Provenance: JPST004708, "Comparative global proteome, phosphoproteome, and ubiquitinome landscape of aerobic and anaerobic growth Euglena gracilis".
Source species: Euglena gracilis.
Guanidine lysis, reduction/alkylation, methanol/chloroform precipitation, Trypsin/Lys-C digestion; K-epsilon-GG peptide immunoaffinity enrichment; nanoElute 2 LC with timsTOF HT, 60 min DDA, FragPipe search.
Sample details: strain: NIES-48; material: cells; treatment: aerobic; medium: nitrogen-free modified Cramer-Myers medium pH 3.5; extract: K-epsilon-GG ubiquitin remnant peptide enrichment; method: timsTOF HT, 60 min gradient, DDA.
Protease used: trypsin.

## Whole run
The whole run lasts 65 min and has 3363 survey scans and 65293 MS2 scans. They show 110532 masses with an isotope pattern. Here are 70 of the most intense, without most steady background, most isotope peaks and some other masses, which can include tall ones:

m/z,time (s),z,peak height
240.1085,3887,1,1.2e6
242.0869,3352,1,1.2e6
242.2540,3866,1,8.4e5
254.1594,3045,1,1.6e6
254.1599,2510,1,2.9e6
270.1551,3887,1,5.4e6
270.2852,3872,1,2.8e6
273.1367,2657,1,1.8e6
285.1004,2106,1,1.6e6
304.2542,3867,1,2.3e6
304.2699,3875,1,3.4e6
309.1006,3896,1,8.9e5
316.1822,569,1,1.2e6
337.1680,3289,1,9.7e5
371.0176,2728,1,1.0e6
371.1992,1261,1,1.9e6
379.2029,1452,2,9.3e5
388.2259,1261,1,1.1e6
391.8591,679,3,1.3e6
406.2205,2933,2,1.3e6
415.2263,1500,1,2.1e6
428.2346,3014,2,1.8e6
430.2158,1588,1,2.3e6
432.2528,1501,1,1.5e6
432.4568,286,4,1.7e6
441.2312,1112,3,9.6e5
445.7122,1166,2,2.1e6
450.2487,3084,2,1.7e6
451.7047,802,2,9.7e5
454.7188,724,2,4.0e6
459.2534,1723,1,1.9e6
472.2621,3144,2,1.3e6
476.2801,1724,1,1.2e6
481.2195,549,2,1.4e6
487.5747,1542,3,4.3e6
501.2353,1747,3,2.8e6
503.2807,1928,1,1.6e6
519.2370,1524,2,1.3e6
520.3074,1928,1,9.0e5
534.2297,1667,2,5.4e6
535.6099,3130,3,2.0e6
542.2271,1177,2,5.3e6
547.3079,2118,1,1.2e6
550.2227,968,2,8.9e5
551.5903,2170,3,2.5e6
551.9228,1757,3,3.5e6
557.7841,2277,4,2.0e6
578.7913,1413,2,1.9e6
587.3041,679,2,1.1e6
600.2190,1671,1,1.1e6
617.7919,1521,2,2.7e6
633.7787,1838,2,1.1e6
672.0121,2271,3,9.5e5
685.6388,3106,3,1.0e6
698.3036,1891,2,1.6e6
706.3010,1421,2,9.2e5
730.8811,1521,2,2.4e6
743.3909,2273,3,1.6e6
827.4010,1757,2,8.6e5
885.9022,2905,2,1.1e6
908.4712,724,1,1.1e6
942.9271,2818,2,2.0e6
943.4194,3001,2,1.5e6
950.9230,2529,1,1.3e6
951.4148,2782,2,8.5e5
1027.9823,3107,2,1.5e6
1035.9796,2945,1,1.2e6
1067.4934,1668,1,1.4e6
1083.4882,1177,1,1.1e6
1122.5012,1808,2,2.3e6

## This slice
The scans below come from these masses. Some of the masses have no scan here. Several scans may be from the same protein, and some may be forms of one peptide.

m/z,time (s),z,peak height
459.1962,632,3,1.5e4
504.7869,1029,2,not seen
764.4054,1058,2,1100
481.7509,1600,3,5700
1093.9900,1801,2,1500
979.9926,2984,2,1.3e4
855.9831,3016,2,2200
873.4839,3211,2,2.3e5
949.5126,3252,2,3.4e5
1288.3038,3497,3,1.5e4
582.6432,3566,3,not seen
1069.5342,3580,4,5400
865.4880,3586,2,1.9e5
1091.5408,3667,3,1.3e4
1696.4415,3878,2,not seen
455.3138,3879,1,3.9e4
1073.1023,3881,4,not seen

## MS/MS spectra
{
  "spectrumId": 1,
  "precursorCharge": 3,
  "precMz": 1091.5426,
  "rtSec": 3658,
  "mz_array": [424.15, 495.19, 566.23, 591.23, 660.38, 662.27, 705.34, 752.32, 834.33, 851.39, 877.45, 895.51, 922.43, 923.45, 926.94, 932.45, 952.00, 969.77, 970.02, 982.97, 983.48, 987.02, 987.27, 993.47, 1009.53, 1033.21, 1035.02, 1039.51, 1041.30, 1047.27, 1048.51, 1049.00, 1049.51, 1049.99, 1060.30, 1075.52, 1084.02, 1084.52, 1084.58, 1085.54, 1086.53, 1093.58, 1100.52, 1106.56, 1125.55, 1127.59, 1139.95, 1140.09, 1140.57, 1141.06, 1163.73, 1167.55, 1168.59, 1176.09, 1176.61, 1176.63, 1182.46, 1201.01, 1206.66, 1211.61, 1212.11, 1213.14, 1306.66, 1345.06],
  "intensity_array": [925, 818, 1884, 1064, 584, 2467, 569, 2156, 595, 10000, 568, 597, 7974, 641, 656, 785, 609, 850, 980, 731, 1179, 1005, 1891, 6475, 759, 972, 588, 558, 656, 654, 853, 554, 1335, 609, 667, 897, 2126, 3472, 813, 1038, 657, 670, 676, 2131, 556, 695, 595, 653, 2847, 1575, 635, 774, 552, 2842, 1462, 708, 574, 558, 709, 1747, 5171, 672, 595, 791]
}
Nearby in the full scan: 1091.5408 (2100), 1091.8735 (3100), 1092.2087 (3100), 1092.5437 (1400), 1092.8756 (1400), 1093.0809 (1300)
Best candidate: GAWFEAGDSVDGLKLGFITMAIAAPTEYWR [very likely]
From: Chloroplast light-harvesting complex I protein Lhca1 (A4QPI5, Euglena gracilis)
Fragment ions: 591.23 -> b5; 662.27 -> b6; 705.34 -> y12²⁺; 834.33 -> b8; 851.39 -> y6; 922.43 -> y7; 923.45 -> b18-H2O²⁺; 932.45 -> b18²⁺; 982.97 -> b19²⁺; 983.48 -> b19²⁺ iso1; 993.47 -> y8; 1039.51 -> b20-H2O²⁺; 1048.51 -> b20²⁺; 1049.00 -> b20²⁺ iso1; 1049.51 -> b20²⁺ iso2; 1075.52 -> b21-NH3²⁺; 1084.02 -> b21²⁺; 1084.52 -> b21²⁺ iso1; 1085.54 -> prec-H2O³⁺; 1106.56 -> y9; 1140.57 -> b22²⁺; 1167.55 -> b23-NH3²⁺; 1176.09 -> b23²⁺; 1176.61 -> b23²⁺ iso1; 1176.63 -> y21²⁺; 1211.61 -> b24²⁺

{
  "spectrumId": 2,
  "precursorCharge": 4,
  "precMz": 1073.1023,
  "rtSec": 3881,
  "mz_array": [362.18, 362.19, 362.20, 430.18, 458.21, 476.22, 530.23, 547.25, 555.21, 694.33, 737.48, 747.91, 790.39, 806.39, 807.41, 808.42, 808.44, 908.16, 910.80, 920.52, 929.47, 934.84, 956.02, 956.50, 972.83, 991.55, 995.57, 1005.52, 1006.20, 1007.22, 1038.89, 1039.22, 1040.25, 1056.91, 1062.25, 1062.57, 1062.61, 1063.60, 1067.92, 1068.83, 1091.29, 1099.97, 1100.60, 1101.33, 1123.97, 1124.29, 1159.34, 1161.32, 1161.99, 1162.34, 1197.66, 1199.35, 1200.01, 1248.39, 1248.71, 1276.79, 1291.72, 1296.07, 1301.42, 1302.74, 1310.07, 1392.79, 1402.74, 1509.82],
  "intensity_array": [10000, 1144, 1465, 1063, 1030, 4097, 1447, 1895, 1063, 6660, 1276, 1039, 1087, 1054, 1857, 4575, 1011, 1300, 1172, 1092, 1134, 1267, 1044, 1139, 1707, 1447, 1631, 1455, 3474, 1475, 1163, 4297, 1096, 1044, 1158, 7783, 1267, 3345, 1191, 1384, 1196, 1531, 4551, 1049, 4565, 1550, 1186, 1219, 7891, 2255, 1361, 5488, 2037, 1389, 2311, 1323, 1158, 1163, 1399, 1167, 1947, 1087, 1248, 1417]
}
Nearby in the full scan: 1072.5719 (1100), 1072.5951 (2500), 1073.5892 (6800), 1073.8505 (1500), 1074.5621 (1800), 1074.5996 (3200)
Best candidate: QPEAEGKIRGTLLLSLAFMEALTIYGLVVALAIIFANPFV [toss-up]
From: ATP synthase subunit c, chloroplastic (atpH, P10603, Euglena gracilis), if the peptide is right
Fragment ions: 362.18 -> b7-NH3²⁺; 362.20 -> y3; 530.23 -> y5-NH3; 694.33 -> y6; 790.39 -> y7-NH3; 807.41 -> y7; 920.52 -> y8; 972.83 -> b27³⁺; 991.55 -> y9; 1038.89 -> b29³⁺; 1062.61 -> b30³⁺; 1068.83 -> prec-NH3⁴⁺; 1123.97 -> b32³⁺; 1124.29 -> b32³⁺ iso1; 1199.35 -> b34³⁺; 1248.39 -> b35³⁺; 1248.71 -> b35³⁺ iso1; 1310.07 -> b37³⁺

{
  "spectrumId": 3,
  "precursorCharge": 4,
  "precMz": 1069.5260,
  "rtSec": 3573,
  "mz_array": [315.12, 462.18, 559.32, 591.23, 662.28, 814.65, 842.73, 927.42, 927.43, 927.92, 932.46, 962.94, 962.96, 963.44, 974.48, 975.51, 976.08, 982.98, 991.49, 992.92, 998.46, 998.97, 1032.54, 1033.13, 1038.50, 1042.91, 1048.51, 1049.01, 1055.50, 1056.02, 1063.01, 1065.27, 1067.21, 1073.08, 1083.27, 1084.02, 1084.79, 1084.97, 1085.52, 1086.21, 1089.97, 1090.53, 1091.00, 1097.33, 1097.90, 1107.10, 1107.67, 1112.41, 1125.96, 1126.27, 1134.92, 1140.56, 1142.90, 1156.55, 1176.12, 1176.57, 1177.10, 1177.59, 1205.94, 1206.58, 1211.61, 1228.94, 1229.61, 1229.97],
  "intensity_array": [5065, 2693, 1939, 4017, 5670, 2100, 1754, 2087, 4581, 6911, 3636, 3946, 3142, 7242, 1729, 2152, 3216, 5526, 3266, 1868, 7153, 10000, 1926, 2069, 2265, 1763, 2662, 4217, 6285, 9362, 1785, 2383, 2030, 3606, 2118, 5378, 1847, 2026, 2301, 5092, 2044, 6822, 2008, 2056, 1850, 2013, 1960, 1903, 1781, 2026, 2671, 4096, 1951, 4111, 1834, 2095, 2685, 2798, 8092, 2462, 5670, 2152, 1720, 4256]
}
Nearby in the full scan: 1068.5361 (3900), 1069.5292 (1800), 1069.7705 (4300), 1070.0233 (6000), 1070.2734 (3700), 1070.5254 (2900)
Against scan 1, this peptide measures about 1002.47 Da heavier. Shared peaks include scan 1's b5, b6, b18²⁺, b19²⁺, b20²⁺, b21²⁺, b22²⁺ and b24²⁺. Shifted by that mass, divided by the ion's charge: scan 1's y12²⁺ to 1206.58 (y21²⁺ here).
Best candidate: GAWFEAGDSVDGLKLGFITMAIAAPTEYWRGQGGFNWQK [very likely]
From: Chloroplast light-harvesting complex I protein Lhca1 (A4QPI5, Euglena gracilis)
Fragment ions: 591.23 -> b5; 662.28 -> b6; 927.43 -> y15²⁺; 927.92 -> y15²⁺ iso1; 932.46 -> b18²⁺; 962.96 -> y16²⁺; 974.48 -> b19-NH3²⁺; 982.98 -> b19²⁺; 998.46 -> y17²⁺; 998.97 -> y17²⁺ iso1; 1048.51 -> b20²⁺; 1049.01 -> b20²⁺ iso1; 1065.27 -> prec-NH3⁴⁺; 1084.02 -> b21²⁺; 1085.52 -> b30³⁺; 1090.53 -> y19²⁺; 1140.56 -> b22²⁺; 1176.12 -> b23²⁺; 1177.59 -> y10; 1206.58 -> y21²⁺; 1211.61 -> b24²⁺; 1228.94 -> y34³⁺

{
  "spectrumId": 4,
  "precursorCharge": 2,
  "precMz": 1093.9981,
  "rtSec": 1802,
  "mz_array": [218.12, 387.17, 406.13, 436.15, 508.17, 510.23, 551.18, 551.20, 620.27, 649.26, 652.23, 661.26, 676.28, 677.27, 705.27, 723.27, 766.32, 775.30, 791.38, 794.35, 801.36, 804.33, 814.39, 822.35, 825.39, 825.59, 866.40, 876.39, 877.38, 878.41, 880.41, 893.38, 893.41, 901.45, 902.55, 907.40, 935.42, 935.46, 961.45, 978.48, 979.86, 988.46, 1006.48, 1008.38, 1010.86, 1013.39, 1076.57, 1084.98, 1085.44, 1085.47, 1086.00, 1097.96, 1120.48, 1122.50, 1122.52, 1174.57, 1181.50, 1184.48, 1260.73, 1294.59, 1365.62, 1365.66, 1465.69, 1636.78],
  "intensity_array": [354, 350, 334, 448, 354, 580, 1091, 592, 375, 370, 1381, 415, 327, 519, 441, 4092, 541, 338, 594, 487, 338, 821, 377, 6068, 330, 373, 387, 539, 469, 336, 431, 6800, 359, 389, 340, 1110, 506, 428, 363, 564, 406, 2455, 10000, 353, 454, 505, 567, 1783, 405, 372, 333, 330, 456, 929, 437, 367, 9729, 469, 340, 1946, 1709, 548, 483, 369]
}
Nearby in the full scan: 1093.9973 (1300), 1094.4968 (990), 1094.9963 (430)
Best candidate: GASGYDTAVALPASGDDEEYAK [likely]
From: Oxygen-evolving enhancer protein 1, chloroplastic (PSBO, P46483, Euglena gracilis), if the peptide is right
Fragment ions: 510.23 -> y4; 551.20 -> b6; 652.23 -> b7; 705.27 -> b8-H2O; 723.27 -> b8; 804.33 -> b9-H2O; 822.35 -> b9; 876.39 -> y17²⁺; 893.41 -> b10; 978.48 -> a11; 988.46 -> b11-H2O; 1006.48 -> b11; 1013.39 -> y9; 1084.98 -> prec-H2O²⁺; 1085.47 -> prec-NH3²⁺; 1174.57 -> b13; 1181.50 -> y11; 1294.59 -> y12; 1365.62 -> y13; 1636.78 -> y16

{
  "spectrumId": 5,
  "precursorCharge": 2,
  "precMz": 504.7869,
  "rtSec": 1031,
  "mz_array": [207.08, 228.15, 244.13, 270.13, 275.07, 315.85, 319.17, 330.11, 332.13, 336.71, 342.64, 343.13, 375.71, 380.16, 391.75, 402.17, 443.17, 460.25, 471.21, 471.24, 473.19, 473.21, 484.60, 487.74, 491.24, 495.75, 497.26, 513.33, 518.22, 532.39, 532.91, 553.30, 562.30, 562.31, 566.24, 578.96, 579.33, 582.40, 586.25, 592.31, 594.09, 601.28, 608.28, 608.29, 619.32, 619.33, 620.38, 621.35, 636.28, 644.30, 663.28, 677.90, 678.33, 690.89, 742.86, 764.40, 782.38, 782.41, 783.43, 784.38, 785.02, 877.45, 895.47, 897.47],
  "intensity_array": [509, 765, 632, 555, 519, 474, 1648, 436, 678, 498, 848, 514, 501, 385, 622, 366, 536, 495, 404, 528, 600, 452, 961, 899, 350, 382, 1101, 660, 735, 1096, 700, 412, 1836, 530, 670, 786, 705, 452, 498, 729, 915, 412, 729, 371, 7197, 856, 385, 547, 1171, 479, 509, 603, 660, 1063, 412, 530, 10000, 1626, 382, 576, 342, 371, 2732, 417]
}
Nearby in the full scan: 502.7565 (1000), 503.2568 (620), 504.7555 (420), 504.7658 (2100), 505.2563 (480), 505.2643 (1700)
Best candidate: ILYGGSVTAK [very likely]
From: Triosephosphate isomerase (Q6VEG6, Euglena gracilis)
Fragment ions: 562.31 -> y6; 619.33 -> y7; 764.40 -> y8-H2O; 782.41 -> y8; 877.45 -> y9-H2O; 895.47 -> y9

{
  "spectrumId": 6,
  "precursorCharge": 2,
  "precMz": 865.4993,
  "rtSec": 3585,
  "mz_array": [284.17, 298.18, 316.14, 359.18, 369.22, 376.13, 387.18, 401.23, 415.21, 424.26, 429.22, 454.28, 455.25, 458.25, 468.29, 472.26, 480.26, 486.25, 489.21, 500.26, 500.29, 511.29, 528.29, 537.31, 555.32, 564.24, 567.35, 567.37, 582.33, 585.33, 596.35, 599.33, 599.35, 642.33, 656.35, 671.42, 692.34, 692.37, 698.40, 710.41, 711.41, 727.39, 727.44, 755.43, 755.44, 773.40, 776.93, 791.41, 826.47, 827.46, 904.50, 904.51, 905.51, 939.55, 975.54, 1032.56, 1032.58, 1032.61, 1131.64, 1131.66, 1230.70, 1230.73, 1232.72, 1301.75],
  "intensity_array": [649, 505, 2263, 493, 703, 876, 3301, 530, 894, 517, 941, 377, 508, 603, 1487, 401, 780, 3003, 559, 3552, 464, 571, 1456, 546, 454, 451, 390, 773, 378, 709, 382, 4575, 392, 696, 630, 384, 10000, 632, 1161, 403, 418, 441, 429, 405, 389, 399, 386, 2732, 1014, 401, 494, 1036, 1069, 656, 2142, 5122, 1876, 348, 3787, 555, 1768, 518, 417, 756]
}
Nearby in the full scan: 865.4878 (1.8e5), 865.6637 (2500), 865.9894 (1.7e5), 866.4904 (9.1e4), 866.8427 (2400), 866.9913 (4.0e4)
Best candidate: LAMLAVVGALVPDYLGK [near certain]
From: a variant or close relative of Chloroplast light-harvesting complex I protein Lhca1 (A4QPI5, Euglena gracilis)
Fragment ions: 500.29 -> b5; 599.35 -> b6; 692.37 -> y6; 698.40 -> b7; 755.44 -> b8; 773.40 -> y7-H2O; 791.41 -> y7; 826.47 -> b9; 827.46 -> b9 iso1; 904.51 -> y8; 905.51 -> y8 iso1; 939.55 -> b10; 975.54 -> y9; 1032.58 -> y10; 1131.64 -> y11; 1230.70 -> y12; 1232.72 -> b13-H2O; 1301.75 -> y13

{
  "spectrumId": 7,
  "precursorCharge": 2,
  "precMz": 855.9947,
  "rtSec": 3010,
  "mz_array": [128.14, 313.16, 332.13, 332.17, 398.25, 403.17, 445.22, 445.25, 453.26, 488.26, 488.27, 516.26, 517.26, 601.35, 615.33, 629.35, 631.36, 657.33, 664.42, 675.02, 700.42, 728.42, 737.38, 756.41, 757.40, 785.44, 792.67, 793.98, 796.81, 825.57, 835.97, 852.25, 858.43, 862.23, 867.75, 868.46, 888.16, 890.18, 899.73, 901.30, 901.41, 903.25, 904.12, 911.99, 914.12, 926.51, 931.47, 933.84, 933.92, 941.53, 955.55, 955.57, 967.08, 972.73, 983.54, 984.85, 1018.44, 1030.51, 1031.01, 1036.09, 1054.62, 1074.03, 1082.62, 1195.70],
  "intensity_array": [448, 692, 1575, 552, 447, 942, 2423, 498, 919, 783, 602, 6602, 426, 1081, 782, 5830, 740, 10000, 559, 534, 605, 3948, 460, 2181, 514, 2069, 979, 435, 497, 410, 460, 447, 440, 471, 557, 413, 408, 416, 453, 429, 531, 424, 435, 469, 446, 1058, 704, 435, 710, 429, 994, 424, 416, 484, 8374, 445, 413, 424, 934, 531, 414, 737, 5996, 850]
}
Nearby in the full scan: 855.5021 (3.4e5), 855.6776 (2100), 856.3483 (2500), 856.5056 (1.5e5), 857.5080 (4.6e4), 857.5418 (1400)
Best candidate: LAM(ox)LAIVGAVVPDIQGK [near certain]
From: Chloroplast light-harvesting complex I protein (Lhca7, A8HPD3, Euglena gracilis)
Fragment ions: 332.17 -> b3; 445.25 -> b4; 516.26 -> b5; 517.26 -> b5 iso1; 629.35 -> b6; 657.33 -> y6; 728.42 -> b7; 756.41 -> y7; 757.40 -> y7 iso1; 785.44 -> b8; 926.51 -> y9; 955.57 -> b10; 983.54 -> y10; 1054.62 -> b11; 1082.62 -> y11; 1195.70 -> y12

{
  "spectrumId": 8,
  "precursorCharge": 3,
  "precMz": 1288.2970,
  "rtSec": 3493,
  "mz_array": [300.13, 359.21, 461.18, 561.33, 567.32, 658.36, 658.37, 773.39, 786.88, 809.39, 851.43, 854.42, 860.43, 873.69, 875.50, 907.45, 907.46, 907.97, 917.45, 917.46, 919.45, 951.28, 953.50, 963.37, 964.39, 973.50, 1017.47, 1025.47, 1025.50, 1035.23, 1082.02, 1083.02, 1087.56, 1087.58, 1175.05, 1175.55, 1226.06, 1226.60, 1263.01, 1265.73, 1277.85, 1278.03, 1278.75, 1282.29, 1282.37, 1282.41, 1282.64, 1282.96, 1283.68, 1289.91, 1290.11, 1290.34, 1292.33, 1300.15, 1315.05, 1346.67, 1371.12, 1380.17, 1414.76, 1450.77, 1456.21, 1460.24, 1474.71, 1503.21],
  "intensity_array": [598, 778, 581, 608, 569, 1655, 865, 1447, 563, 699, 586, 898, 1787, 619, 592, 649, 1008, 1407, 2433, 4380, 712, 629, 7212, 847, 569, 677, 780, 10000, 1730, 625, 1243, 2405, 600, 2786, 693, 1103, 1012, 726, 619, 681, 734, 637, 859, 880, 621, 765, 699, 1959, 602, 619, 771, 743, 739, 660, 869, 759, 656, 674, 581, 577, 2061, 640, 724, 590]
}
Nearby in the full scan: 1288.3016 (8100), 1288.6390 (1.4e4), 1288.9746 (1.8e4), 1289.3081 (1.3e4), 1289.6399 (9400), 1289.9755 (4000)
Best candidate: WLGPLTGEVPSYLTGELPGDYGWDTAGLGSDPTTLAR [very likely]
From: Light harvesting chlorophyll a /b binding protein of PSII (LHCPII, Q39725, Euglena gracilis)
Fragment ions: 561.33 -> y5; 567.32 -> b5; 658.37 -> y6; 773.39 -> y7; 809.39 -> y16²⁺; 854.42 -> b8; 860.43 -> y8; 917.46 -> y9; 953.50 -> b9; 1025.47 -> y20²⁺; 1082.02 -> y21²⁺; 1087.58 -> y11; 1175.05 -> y23²⁺; 1175.55 -> y23²⁺ iso1; 1282.29 -> prec-H2O³⁺; 1282.64 -> prec-NH3³⁺; 1282.96 -> prec-NH3³⁺ iso1

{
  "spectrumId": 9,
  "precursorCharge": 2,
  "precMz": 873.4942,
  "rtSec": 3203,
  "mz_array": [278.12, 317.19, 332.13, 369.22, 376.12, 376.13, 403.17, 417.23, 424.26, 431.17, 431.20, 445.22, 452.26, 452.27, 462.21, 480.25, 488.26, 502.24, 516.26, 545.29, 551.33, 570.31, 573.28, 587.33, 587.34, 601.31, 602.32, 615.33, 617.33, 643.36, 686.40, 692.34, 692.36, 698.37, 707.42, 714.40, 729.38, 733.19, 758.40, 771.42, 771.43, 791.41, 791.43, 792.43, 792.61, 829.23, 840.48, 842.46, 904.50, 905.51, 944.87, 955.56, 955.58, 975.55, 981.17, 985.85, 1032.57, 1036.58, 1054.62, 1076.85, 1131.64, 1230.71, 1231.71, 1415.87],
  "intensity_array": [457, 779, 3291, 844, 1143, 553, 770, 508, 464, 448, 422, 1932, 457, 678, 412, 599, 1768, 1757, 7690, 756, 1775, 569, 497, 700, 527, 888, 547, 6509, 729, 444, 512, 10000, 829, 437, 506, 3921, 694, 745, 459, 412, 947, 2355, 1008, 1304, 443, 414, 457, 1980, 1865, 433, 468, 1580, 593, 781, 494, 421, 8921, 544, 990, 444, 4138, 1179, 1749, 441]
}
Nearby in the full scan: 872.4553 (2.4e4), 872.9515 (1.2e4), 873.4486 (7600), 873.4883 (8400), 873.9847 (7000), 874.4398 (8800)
Against scan 6, the neutral mass is about 15.99 Da heavier. Recurring here: scan 6's y6, y7, y8, y9, y10, y11 and y12. Moved by the same mass: scan 6's b6 to 615.33, b7 to 714.40, b8 to 771.43, b9 to 842.46, b10 to 955.56.
Best candidate: LAM(ox)LAVVGALVPDYLGK [very likely]
From: a variant or close relative of Chloroplast light-harvesting complex I protein Lhca1 (A4QPI5, Euglena gracilis)
Fragment ions: 488.26 -> y9²⁺; 587.34 -> a6; 615.33 -> b6; 692.36 -> y6; 714.40 -> b7; 771.43 -> b8; 791.43 -> y7; 842.46 -> b9; 904.50 -> y8; 905.51 -> y8 iso1; 955.56 -> b10; 975.55 -> y9; 1032.57 -> y10; 1036.58 -> b11-H2O; 1054.62 -> b11; 1131.64 -> y11; 1230.71 -> y12; 1231.71 -> y12 iso1

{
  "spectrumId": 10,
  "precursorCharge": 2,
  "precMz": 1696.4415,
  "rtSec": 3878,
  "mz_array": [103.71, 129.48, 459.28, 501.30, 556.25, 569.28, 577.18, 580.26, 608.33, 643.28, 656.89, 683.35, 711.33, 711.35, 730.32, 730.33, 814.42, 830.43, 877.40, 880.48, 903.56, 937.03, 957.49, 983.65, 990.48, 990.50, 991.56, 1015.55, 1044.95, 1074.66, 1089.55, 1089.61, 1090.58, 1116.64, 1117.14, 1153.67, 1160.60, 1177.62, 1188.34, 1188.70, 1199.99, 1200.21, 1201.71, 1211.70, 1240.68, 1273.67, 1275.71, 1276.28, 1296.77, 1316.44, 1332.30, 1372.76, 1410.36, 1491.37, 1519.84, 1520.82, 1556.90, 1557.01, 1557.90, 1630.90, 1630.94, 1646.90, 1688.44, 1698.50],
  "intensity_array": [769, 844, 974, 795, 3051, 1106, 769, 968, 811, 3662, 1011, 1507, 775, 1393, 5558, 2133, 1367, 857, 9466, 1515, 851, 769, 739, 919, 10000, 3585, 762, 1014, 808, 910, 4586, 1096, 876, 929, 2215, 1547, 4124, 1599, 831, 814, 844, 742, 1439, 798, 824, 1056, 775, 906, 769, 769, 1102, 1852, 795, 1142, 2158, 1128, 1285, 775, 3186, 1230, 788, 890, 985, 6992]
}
Best candidate: TVELNRTSLYWGLLLIFVLAVLFSSYIFN [very likely]
From: Photosystem II reaction center protein L (psbL, P12228, Euglena gracilis)
Fragment ions: 730.33 -> y6; 814.42 -> b7; 877.40 -> y7; 880.48 -> b15²⁺; 937.03 -> b16²⁺; 990.50 -> y8; 1089.55 -> y9; 1116.64 -> b19²⁺; 1117.14 -> b19²⁺ iso1; 1160.60 -> y10; 1177.62 -> b10; 1201.71 -> b21²⁺; 1273.67 -> y11; 1372.76 -> y12; 1491.37 -> b26-H2O²⁺; 1519.84 -> y13; 1520.82 -> y13 iso1; 1556.90 -> b27²⁺; 1646.90 -> b14

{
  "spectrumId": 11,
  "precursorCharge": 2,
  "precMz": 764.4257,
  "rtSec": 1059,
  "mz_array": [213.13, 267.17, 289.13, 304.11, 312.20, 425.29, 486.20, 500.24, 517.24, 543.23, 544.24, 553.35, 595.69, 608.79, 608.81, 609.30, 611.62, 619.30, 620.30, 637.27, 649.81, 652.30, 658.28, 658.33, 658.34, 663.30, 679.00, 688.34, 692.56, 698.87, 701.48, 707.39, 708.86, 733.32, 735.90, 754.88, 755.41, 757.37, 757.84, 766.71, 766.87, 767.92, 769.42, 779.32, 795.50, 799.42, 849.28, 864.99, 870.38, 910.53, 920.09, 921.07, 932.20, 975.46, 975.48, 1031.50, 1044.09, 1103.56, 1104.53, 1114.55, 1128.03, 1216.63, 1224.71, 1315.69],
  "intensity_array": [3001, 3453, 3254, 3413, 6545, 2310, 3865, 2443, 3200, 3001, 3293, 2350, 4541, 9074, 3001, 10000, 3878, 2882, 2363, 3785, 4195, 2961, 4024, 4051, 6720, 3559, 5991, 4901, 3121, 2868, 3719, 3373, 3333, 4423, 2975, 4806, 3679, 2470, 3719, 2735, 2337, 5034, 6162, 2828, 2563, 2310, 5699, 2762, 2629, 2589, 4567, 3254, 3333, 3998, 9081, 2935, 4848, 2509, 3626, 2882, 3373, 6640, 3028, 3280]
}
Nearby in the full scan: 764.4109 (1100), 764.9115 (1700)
Best candidate: IVVIQK(gg)DTVENR [near certain]
From: Polypyrimidine tract-binding protein 1/2 (PTBP-E, A0AA51YE80, Euglena gracilis)
Fragment ions: 500.24 -> y4-NH3; 553.35 -> b5; 608.81 -> y9²⁺; 649.81 -> y10-NH3²⁺; 658.34 -> y10²⁺; 698.87 -> y11-H2O²⁺; 733.32 -> y6; 755.41 -> prec-H2O²⁺; 795.50 -> b6; 910.53 -> b7; 975.48 -> y7; 1103.56 -> y8; 1216.63 -> y9; 1315.69 -> y10

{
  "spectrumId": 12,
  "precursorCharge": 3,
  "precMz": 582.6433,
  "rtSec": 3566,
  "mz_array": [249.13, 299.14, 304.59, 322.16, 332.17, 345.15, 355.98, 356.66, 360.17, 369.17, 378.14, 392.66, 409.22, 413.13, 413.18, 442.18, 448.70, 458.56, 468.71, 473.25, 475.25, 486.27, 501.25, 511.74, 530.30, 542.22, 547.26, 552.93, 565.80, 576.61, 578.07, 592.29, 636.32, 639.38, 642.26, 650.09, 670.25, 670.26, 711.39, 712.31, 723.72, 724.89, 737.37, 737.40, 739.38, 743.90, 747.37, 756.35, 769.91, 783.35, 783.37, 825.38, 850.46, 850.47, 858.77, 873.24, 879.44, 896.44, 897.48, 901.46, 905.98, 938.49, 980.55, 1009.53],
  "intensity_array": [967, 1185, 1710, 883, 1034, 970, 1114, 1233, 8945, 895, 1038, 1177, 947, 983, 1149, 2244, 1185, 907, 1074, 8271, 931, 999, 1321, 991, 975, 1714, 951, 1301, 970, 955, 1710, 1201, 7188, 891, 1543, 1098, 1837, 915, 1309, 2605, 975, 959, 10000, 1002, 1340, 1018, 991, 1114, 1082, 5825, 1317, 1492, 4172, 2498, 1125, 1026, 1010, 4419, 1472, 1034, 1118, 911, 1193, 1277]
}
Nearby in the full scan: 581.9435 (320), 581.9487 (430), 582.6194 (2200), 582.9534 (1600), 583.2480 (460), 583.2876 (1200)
Best candidate: APEGWELLLTYIGGAR [very likely]
From: Protoporphyrinogen oxidase (F5BT24, Euglena gracilis)
Fragment ions: 530.30 -> y10-NH3²⁺; 636.32 -> y6; 670.26 -> b6; 724.89 -> y13²⁺; 737.40 -> y7; 783.37 -> b7; 850.47 -> y8; 896.44 -> b8; 1009.53 -> b9

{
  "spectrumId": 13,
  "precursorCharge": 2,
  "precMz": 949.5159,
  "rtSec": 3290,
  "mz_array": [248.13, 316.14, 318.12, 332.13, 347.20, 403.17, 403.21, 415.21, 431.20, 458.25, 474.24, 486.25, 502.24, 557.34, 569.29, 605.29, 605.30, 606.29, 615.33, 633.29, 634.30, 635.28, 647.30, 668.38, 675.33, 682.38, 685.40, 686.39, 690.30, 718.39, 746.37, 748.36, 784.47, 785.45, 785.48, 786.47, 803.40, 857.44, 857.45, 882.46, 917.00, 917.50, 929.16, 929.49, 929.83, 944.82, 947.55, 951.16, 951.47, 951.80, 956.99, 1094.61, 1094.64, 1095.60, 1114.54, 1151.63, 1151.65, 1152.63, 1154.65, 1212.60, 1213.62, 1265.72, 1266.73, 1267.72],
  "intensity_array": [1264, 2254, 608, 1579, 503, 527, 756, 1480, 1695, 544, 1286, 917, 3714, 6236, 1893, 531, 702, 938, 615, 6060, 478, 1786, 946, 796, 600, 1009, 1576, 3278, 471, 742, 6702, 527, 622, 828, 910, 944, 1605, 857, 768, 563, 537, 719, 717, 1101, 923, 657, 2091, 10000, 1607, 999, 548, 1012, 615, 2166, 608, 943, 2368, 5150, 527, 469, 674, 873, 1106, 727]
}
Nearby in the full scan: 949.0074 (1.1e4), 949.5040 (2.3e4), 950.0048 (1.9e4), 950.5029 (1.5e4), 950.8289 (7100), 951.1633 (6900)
Best candidate: LAM(ox)VAMLGFYVQ(deam)PLVTK [long shot] or LAMVAM(ox)LGFYVQ(deam)PLVTK [long shot] or LAM(ox)VAMLGFYVQPLVTK isolated at M+1 [long shot]
From: Light harvesting chlorophyll a /b binding protein of PSII (LHCPII, Q39725, Euglena gracilis), if the peptide is right
Fragment ions, assuming the first: 557.34 -> y5; 633.29 -> b6; 634.30 -> b6 iso1; 668.38 -> y6-H2O; 686.39 -> y6; 718.39 -> a7; 746.37 -> b7; 785.48 -> y7; 803.40 -> b8; 857.45 -> y15²⁺; 917.50 -> prec-CH4SO²⁺; 1095.60 -> y9; 1152.63 -> y10; 1212.60 -> b11; 1213.62 -> b11 iso1; 1265.72 -> y11; 1266.73 -> y11 iso1; 1267.72 -> y11 iso2

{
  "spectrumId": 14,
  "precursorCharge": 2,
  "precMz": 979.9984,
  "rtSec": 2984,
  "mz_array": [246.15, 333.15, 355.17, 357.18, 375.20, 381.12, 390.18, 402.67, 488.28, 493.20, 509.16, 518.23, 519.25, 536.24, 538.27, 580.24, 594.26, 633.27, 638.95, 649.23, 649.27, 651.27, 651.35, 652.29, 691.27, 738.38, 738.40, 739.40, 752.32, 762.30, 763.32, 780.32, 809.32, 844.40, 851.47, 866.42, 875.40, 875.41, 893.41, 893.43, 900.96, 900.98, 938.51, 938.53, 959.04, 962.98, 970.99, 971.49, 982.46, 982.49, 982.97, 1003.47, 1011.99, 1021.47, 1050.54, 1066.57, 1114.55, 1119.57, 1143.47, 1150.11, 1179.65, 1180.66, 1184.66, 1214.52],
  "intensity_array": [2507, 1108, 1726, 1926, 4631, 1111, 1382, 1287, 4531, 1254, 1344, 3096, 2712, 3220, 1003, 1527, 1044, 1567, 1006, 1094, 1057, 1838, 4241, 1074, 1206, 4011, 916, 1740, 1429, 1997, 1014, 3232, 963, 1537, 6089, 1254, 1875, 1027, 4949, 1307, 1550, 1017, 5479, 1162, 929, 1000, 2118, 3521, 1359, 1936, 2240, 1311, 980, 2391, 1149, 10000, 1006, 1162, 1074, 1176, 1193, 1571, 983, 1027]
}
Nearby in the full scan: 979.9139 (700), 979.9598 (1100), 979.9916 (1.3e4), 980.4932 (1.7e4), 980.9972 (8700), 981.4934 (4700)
Best candidate: ASLTYDELQSLSYLEVK [near certain]
From: Oxygen-evolving enhancer protein 1, chloroplastic (PSBO, P46483, Euglena gracilis)
Fragment ions: 488.28 -> y4; 536.24 -> b5; 633.27 -> b6-H2O; 651.27 -> b6; 651.35 -> y5; 738.40 -> y6; 762.30 -> b7-H2O; 780.32 -> b7; 844.40 -> y14²⁺; 851.47 -> y7; 875.41 -> b8-H2O; 893.43 -> b8; 900.98 -> y15²⁺; 938.51 -> y8; 970.99 -> prec-H2O²⁺; 971.49 -> prec-NH3²⁺; 1003.47 -> b9-H2O; 1021.47 -> b9; 1066.57 -> y9; 1179.65 -> y10; 1180.66 -> y10 iso1

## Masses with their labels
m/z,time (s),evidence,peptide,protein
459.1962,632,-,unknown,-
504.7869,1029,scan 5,ILYGGSVTAK,Triosephosphate isomerase (Q6VEG6)
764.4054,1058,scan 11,IVVIQK(gg)DTVENR,PTBP-E
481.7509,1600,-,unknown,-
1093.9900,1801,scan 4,GASGYDTAVALPASGDDEEYAK (uncertain),"PSBO, if the peptide is right"
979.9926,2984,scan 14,ASLTYDELQSLSYLEVK,PSBO
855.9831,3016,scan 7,LAM(ox)LAIVGAVVPDIQGK,Lhca7
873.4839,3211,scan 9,LAM(ox)LAVVGALVPDYLGK,a variant or close relative of Chloroplast light-harvesting complex I protein Lhca1 (A4QPI5)
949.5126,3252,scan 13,LAM(ox)VAMLGFYVQ(deam)PLVTK (only a guess),"LHCPII, if the peptide is right"
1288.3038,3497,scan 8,WLGPLTGEVPSYLTGELPGDYGWDTAGLGSDPTTLAR,LHCPII
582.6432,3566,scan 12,APEGWELLLTYIGGAR,Protoporphyrinogen oxidase (F5BT24)
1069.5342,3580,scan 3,GAWFEAGDSVDGLKLGFITMAIAAPTEYWRGQGGFNWQK,Chloroplast light-harvesting complex I protein Lhca1 (A4QPI5)
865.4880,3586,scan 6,LAMLAVVGALVPDYLGK,a variant or close relative of Chloroplast light-harvesting complex I protein Lhca1 (A4QPI5)
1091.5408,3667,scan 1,GAWFEAGDSVDGLKLGFITMAIAAPTEYWR,Chloroplast light-harvesting complex I protein Lhca1 (A4QPI5)
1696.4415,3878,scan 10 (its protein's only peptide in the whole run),TVELNRTSLYWGLLLIFVLAVLFSSYIFN,psbL (rests on one peptide)
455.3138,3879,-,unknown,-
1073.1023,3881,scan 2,QPEAEGKIRGTLLLSLAFMEALTIYGLVVALAIIFANPFV (uncertain),"atpH, if the peptide is right"

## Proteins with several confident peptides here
- Scans 1, 3, 6 and 9: 3 peptides of Chloroplast light-harvesting complex I protein Lhca1 (A4QPI5, Euglena gracilis) or of its close relatives.